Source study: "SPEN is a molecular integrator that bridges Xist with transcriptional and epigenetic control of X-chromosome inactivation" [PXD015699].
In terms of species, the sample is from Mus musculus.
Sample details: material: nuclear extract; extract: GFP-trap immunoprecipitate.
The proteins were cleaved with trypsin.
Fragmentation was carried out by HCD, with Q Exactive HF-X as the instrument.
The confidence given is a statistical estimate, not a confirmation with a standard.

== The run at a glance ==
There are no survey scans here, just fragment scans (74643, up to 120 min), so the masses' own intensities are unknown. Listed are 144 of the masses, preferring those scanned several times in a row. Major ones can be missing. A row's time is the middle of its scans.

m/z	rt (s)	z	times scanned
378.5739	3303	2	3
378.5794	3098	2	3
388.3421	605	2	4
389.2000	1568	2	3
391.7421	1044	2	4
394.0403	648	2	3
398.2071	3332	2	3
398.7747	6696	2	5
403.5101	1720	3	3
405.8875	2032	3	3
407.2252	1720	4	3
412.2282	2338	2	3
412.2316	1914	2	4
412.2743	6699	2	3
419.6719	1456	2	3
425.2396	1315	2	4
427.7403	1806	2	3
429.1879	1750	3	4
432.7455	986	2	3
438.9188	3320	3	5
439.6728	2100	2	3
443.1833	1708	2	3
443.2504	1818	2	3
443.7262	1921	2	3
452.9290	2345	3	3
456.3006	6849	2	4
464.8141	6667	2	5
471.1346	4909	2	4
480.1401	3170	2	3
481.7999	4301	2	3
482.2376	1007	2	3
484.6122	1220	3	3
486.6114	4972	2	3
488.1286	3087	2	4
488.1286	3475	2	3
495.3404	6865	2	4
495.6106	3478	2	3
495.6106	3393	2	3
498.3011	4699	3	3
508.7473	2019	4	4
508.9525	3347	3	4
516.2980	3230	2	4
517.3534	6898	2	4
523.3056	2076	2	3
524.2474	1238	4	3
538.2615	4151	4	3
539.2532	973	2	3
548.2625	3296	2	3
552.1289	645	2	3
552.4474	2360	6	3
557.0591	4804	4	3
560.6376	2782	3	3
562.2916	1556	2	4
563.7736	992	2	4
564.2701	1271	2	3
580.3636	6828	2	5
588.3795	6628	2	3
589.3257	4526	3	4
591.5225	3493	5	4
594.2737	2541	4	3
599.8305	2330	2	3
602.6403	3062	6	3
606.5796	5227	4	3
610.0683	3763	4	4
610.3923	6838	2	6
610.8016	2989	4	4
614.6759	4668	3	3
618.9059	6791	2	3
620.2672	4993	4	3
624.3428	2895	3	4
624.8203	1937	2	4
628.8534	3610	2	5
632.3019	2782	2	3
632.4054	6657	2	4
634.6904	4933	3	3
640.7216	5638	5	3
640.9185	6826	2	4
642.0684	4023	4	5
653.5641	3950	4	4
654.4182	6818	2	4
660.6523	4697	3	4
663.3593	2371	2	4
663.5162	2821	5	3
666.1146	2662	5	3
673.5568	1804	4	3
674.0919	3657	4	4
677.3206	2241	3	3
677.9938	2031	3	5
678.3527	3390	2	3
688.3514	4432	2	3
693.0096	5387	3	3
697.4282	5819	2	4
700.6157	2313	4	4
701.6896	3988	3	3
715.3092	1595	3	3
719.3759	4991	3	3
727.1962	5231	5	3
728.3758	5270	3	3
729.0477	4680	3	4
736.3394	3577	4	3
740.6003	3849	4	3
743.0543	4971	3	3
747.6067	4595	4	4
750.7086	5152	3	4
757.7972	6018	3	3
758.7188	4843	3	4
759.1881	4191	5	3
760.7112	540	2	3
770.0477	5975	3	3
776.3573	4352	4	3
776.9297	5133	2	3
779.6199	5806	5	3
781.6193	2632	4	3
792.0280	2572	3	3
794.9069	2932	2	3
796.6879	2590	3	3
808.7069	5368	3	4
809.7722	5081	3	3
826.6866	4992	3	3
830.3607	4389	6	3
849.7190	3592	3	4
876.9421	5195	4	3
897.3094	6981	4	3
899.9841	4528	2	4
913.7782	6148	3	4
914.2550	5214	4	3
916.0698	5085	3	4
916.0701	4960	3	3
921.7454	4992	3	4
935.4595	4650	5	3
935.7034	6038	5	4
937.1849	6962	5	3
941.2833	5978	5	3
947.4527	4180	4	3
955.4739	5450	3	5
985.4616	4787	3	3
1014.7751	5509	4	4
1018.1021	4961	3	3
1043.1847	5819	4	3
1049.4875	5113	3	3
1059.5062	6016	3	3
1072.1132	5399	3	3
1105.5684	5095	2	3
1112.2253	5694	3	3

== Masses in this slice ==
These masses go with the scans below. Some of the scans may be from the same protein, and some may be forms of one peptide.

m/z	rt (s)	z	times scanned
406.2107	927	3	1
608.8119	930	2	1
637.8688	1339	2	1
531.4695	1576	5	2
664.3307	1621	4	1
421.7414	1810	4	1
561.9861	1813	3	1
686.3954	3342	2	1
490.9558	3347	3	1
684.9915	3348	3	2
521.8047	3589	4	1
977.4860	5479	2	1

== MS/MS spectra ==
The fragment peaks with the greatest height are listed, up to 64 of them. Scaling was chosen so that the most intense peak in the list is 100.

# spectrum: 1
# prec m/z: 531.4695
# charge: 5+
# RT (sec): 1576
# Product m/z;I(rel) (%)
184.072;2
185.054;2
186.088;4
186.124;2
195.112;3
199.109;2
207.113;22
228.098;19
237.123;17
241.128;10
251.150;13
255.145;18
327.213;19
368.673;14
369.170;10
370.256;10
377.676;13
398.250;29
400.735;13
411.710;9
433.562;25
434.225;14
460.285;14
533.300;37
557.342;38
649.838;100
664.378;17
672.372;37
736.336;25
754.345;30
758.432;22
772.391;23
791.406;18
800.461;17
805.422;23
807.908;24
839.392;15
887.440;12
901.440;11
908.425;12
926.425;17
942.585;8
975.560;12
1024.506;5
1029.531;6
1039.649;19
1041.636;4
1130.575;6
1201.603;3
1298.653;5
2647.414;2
Sequence: ATPRPDSNSLASSAPATKDNPDGKQK (confidence 90%)
Source protein: Treacle protein (Tcof1, O08784)
Peak assignments:
m/z 433.562: y12³⁺
m/z 460.285: y4
m/z 649.838: y12²⁺
m/z 672.372: y6
m/z 772.391: y15²⁺
m/z 807.908: y16²⁺
m/z 839.392: b8
m/z 901.440: y8
m/z 908.425: b9-H2O
m/z 926.425: b9
m/z 1029.531: y9
m/z 1130.575: y10
m/z 1201.603: y11
m/z 1298.653: y12

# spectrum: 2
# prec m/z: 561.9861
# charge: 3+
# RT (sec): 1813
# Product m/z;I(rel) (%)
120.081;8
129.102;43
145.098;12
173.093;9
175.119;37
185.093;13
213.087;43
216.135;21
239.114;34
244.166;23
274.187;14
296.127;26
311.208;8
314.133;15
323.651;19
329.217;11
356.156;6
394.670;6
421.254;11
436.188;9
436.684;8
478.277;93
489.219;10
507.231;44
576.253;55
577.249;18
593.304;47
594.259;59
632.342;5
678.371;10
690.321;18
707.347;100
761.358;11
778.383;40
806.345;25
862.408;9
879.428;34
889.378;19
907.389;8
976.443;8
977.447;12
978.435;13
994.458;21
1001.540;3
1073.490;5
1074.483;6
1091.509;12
Sequence: SKLPEKQQLAPGYPK (confidence 90%)
Source protein: Treacle protein (Tcof1, O08784)
Peak assignments:
m/z 129.102: y1-H2O
m/z 216.135: b2
m/z 244.166: y2
m/z 311.208: b3-H2O
m/z 329.217: b3
m/z 632.342: y6
m/z 678.371: y12²⁺
m/z 1001.540: y9
Probably mixed in: HTGPNSPDTANDGFVR (3+), giving y1 175.119, b2 239.114, y2 274.187, y3 421.254, y4 478.277, b5 507.231, y5 593.304, b6 594.259, y6 707.347, y7 778.383, b8 806.345, y8 879.428, b9 907.389, y9 994.458, y10 1091.509

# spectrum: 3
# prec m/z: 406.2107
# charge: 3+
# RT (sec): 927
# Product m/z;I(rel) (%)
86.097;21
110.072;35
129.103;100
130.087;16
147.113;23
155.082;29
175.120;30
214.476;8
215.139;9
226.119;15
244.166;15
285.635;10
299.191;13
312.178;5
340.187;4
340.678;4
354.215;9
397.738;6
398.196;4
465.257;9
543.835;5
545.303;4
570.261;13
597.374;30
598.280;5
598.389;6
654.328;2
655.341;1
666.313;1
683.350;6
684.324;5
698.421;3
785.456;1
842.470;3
Sequence: EASSGSTPQKPK (confidence 99%)
Source protein: Treacle protein (Tcof1, O08784)
Peak assignments:
m/z 129.103: y1-H2O
m/z 130.087: y1-NH3
m/z 147.113: y1
m/z 244.166: y2
m/z 299.191: y5²⁺
m/z 354.215: internal PQK
m/z 465.257: y9²⁺
m/z 597.374: y5
m/z 698.421: y6
m/z 785.456: y7
m/z 842.470: y8

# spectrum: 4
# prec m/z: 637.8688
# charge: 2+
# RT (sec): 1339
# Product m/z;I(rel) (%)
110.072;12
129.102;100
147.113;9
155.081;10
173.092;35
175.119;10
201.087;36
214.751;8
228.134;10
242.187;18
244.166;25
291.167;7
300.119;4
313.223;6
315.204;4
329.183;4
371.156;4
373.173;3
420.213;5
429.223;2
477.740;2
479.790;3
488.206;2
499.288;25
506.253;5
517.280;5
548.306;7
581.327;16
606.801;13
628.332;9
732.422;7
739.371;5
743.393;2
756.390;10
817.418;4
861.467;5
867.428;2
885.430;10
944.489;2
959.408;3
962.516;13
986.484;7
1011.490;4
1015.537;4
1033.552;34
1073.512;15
Sequence: LKATEAIKESGK (confidence 99%)
Source protein: Treacle protein (Tcof1, O08784)
Peak assignments:
m/z 129.102: y1-H2O
m/z 147.113: y1
m/z 242.187: b2
m/z 291.167: y3
m/z 313.223: b3
m/z 373.173: internal ATEA
m/z 420.213: y4
m/z 517.280: y10²⁺
m/z 548.306: y5
m/z 581.327: y11²⁺
m/z 732.422: y7
m/z 861.467: y8
m/z 962.516: y9
m/z 1015.537: y10-H2O
m/z 1033.552: y10
Probably mixed in: AESTEQEPSAPK (2+), giving b2 201.087, y2 244.166, y3 315.204, y5 499.288, y6 628.332, y7 756.390, y8 885.430, y9 986.484, y10 1073.512

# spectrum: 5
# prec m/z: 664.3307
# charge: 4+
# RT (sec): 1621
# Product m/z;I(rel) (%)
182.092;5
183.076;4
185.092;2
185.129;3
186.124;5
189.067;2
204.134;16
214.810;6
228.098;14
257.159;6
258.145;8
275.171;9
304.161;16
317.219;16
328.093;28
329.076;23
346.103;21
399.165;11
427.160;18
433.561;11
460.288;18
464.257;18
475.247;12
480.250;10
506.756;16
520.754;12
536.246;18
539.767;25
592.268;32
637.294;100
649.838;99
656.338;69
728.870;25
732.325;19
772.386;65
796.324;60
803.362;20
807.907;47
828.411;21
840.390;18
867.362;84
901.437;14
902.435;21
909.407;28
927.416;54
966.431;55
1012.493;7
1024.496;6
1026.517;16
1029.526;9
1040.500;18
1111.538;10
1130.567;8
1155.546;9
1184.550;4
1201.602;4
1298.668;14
Against scan 1, this peptide measures about 0.98 Da heavier. Shared peaks include scan 1's y4, y8, y9, y12, y12²⁺, y12³⁺, y15²⁺ and y16²⁺. Shifted by that mass: that scan's b8 to 840.390, b9 to 927.416.
Sequence: ATPRPDSN(+0.98)SLASSAPATKDNPDGKQK (confidence 80%)
Source protein: Treacle protein (Tcof1, O08784), if the peptide is right
Peak assignments:
m/z 257.159: y2-H2O
m/z 258.145: y2-NH3
m/z 275.171: y2
m/z 433.561: y12³⁺
m/z 460.288: y4
m/z 506.756: y9-NH3²⁺
m/z 520.754: b10²⁺
m/z 649.838: y12²⁺
m/z 728.870: y14²⁺
m/z 772.386: y15²⁺
m/z 807.907: y16²⁺
m/z 840.390: b8
m/z 901.437: y8
m/z 909.407: b9-H2O
m/z 927.416: b9
m/z 1029.526: y9
m/z 1040.500: b10
m/z 1111.538: b11
m/z 1298.668: y12

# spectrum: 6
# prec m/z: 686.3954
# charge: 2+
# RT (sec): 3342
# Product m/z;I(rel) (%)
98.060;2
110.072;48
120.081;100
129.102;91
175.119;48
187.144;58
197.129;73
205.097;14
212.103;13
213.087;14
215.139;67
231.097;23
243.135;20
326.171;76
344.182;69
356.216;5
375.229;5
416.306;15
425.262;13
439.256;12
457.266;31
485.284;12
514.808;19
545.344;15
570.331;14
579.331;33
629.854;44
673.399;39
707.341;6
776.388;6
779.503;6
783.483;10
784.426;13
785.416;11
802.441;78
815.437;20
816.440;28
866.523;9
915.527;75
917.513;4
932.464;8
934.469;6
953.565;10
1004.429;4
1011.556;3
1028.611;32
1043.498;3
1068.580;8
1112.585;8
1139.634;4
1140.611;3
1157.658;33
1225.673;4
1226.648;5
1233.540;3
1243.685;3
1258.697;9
Sequence: LTELLEQERLK (confidence 99%)
Source protein: Treacle protein (Tcof1, O08784)
Peak assignments:
m/z 129.102: y1-H2O
m/z 187.144: a2
m/z 197.129: b2-H2O
m/z 213.087: internal TE-H2O
m/z 215.139: b2
m/z 231.097: internal TE
m/z 243.135: internal EL
m/z 326.171: b3-H2O
m/z 344.182: b3
m/z 356.216: internal ELL
m/z 439.256: b4-H2O
m/z 457.266: b4
m/z 514.808: y8²⁺
m/z 545.344: y4
m/z 570.331: y9-H2O²⁺
m/z 579.331: y9²⁺
m/z 629.854: y10²⁺
m/z 673.399: y5
m/z 784.426: y6-H2O
m/z 785.416: y6-NH3
m/z 802.441: y6
m/z 915.527: y7
m/z 1028.611: y8
m/z 1139.634: y9-H2O
m/z 1157.658: y9
m/z 1225.673: b10
m/z 1258.697: y10

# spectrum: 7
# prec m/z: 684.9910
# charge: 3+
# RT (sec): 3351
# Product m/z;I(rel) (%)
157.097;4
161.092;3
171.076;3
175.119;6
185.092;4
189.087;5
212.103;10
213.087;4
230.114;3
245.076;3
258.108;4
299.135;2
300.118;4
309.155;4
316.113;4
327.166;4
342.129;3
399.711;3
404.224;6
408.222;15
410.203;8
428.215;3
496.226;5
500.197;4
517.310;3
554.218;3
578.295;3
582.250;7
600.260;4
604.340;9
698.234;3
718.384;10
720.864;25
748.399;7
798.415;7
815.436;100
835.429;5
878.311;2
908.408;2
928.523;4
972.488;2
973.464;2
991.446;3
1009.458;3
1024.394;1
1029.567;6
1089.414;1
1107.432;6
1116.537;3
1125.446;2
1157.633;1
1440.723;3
Sequence: STSSS(+79.97)PAPTQTLPNSITQR (confidence 65%); else STSS(+79.97)SPAPTQTLPNSITQR (confidence 15%); else STS(+79.97)SSPAPTQTLPNSITQR (confidence 15%)
Same sequence; the site is what is uncertain.
Source protein: Treacle protein (Tcof1, O08784)
Peak assignments, assuming the first:
m/z 161.092: a2
m/z 171.076: b2-H2O
m/z 175.119: y1
m/z 189.087: b2
m/z 212.103: internal PN
m/z 230.114: internal TQ
m/z 258.108: b3-H2O
m/z 299.135: internal PNS
m/z 309.155: internal PTQ-H2O
m/z 327.166: internal PTQ
m/z 399.711: y7-NH3²⁺
m/z 404.224: y3
m/z 408.222: y7²⁺
m/z 428.215: internal PTQT
m/z 517.310: y4
m/z 600.260: b7-H3PO4
m/z 604.340: y5
m/z 698.234: b7
m/z 718.384: y6
m/z 798.415: y7-NH3
m/z 815.436: y7
m/z 928.523: y8
m/z 1024.394: b10
m/z 1029.567: y9
m/z 1107.432: b11-H2O
m/z 1125.446: b11
m/z 1157.633: y10

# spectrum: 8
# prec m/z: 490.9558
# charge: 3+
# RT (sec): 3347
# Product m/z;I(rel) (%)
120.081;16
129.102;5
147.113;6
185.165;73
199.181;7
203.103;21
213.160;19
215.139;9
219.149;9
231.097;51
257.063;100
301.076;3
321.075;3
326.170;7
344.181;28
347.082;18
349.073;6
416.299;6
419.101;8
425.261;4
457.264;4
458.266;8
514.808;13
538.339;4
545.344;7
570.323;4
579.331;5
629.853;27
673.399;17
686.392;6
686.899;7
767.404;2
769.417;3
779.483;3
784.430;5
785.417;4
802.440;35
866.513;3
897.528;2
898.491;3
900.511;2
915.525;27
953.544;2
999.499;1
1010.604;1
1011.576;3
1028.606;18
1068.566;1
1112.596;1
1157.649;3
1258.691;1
Against scan 6, this peptide measures about 99.07 Da heavier. Shared peaks include that scan's y6, y7, y8, y8²⁺, y9, y9²⁺, y10 and y10²⁺.
Sequence: VLTELLEQERLK (confidence 99%)
Source protein: Treacle protein (Tcof1, O08784)
Peak assignments:
m/z 129.102: y1-H2O
m/z 147.113: y1
m/z 185.165: a2
m/z 203.103: internal TE-CO
m/z 213.160: b2
m/z 215.139: internal LT
m/z 231.097: internal TE
m/z 326.170: internal LTE-H2O
m/z 344.181: internal LTE
m/z 416.299: y3
m/z 457.264: internal LTEL
m/z 458.266: y7²⁺
m/z 514.808: y8²⁺
m/z 545.344: y4
m/z 570.323: y9-H2O²⁺
m/z 579.331: y9²⁺
m/z 629.853: y10²⁺
m/z 673.399: y5
m/z 686.392: y11²⁺
m/z 686.899: y11²⁺ 13C
m/z 784.430: y6-H2O
m/z 785.417: y6-NH3
m/z 802.440: y6
m/z 898.491: y7-NH3
m/z 915.525: y7
m/z 1010.604: y8-H2O
m/z 1011.576: y8-NH3
m/z 1028.606: y8
m/z 1157.649: y9
m/z 1258.691: y10

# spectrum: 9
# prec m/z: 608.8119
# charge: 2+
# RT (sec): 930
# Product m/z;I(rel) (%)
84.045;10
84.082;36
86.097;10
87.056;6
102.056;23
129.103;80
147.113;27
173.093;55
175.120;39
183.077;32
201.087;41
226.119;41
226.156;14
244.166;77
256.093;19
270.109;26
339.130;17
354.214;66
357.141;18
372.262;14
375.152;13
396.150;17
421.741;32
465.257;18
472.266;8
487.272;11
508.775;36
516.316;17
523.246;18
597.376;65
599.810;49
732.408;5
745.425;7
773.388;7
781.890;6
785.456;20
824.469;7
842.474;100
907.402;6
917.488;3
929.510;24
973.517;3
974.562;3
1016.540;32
Same neutral mass as scan 3, in a different charge state and at about the same time. The peaks in common include scan 3's y1, y2, y5, y7, y8 and y9²⁺.
Sequence: EASSGSTPQKPK (confidence 99%)
Source protein: Treacle protein (Tcof1, O08784)
Peak assignments:
m/z 84.045: Imm-E-H2O
m/z 84.082: Imm-K-NH3
m/z 102.056: a1
m/z 129.103: y1-H2O
m/z 147.113: y1
m/z 173.093: a2
m/z 183.077: b2-H2O
m/z 201.087: b2
m/z 226.119: internal PQ
m/z 226.156: y2-H2O
m/z 244.166: y2
m/z 270.109: b3-H2O
m/z 354.214: internal PQK
m/z 357.141: b4-H2O
m/z 372.262: y3
m/z 375.152: b4
m/z 421.741: y8²⁺
m/z 465.257: y9²⁺
m/z 508.775: y10²⁺
m/z 597.376: y5
m/z 599.810: prec-H2O²⁺
m/z 785.456: y7
m/z 824.469: y8-H2O
m/z 842.474: y8
m/z 929.510: y9
m/z 1016.540: y10

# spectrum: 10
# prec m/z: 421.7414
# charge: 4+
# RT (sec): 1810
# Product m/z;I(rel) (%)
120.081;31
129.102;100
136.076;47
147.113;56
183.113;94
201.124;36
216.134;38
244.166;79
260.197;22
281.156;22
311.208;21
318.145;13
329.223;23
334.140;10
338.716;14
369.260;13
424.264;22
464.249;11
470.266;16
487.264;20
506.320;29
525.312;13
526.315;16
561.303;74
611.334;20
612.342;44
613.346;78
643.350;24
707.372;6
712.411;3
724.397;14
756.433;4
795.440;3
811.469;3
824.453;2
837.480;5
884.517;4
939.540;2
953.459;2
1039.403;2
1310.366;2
The same neutral mass as scan 2, at another charge and at about the same time. Recurring here: scan 2's b2, b3 and y2.
Sequence: SKLPEKQQLAPGYPK (confidence 99%)
Source protein: Treacle protein (Tcof1, O08784)
Peak assignments:
m/z 129.102: y1-H2O
m/z 136.076: Imm-Y
m/z 147.113: y1
m/z 216.134: b2
m/z 244.166: y2
m/z 281.156: y5²⁺
m/z 311.208: b3-H2O
m/z 318.145: internal PGY
m/z 329.223: b3
m/z 464.249: y4
m/z 470.266: b8²⁺
m/z 561.303: y5
m/z 724.397: internal PEKQQL
m/z 811.469: b7

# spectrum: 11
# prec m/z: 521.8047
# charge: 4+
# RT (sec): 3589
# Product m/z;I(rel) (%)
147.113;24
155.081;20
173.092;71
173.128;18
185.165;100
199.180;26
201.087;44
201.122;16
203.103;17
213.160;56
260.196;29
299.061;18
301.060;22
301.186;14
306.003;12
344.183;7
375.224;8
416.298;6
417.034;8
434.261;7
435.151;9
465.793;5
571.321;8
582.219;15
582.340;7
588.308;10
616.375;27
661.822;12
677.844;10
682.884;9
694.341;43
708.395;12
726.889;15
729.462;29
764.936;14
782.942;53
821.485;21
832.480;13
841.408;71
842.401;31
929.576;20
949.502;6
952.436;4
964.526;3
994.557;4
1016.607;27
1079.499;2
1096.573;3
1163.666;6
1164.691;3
Compared with scan 8, this peptide measures about 613.34 Da heavier. Recurring here: scan 8's b2 and y1. Moved by the same mass, divided by the ion's charge: that scan's y7²⁺ to 764.936 (y13²⁺ here), y8²⁺ to 821.485 (y14²⁺ here).
Sequence: VLTELLEQERLKATEAIK (confidence 90%)
Source protein: Treacle protein (Tcof1, O08784)
Peak assignments:
m/z 147.113: y1
m/z 185.165: a2
m/z 213.160: b2
m/z 260.196: y2
m/z 301.186: internal KAT
m/z 344.183: internal LTE
m/z 708.395: y12²⁺
m/z 764.936: y13²⁺
m/z 821.485: y14²⁺
Probably mixed in: ISSNFSSIIAEKLR (3+), giving b2 201.122, y3 416.298, y5 616.375, y6 729.462, y8 929.576, b9 949.502, y9 1016.607

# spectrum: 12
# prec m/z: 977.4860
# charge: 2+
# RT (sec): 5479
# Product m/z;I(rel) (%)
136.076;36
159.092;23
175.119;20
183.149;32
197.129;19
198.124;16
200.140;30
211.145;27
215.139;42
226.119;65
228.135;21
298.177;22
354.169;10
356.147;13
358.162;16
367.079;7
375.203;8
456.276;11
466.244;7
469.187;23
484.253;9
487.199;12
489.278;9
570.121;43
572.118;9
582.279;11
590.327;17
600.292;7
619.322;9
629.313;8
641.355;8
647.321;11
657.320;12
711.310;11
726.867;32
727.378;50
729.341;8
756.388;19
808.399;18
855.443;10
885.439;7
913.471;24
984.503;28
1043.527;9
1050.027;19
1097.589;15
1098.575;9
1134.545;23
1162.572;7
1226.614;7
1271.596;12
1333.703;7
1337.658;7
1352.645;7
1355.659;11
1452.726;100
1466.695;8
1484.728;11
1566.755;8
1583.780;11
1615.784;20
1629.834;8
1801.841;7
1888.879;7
Sequence: no reliable match

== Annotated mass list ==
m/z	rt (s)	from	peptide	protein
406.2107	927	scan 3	EASSGSTPQKPK	Tcof1
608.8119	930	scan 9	EASSGSTPQKPK	Tcof1
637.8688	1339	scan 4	LKATEAIKESGK	Tcof1
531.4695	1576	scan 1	ATPRPDSNSLASSAPATKDNPDGKQK	Tcof1
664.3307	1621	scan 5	ATPRPDSN(+0.98)SLASSAPATKDNPDGKQK (uncertain)	Tcof1, if the peptide is right
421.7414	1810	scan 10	SKLPEKQQLAPGYPK	Tcof1
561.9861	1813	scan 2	SKLPEKQQLAPGYPK	Tcof1
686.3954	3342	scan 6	LTELLEQERLK	Tcof1
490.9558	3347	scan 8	VLTELLEQERLK	Tcof1
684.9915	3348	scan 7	STSSS(+79.97)PAPTQTLPNSITQR (site uncertain)	Tcof1
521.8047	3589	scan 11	VLTELLEQERLKATEAIK	Tcof1
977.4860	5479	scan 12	unknown	-

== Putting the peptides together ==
- Scans 1, 2, 3, 4, 6, 7, 8, 9, 10 and 11: 8 peptides of Treacle protein (Tcof1, O08784). These scans cover residues 971-985, 1065-1090, 1108-1119, 1124-1142 and 1162-1183 of its 1320 residues. Scan 5 may belong here too.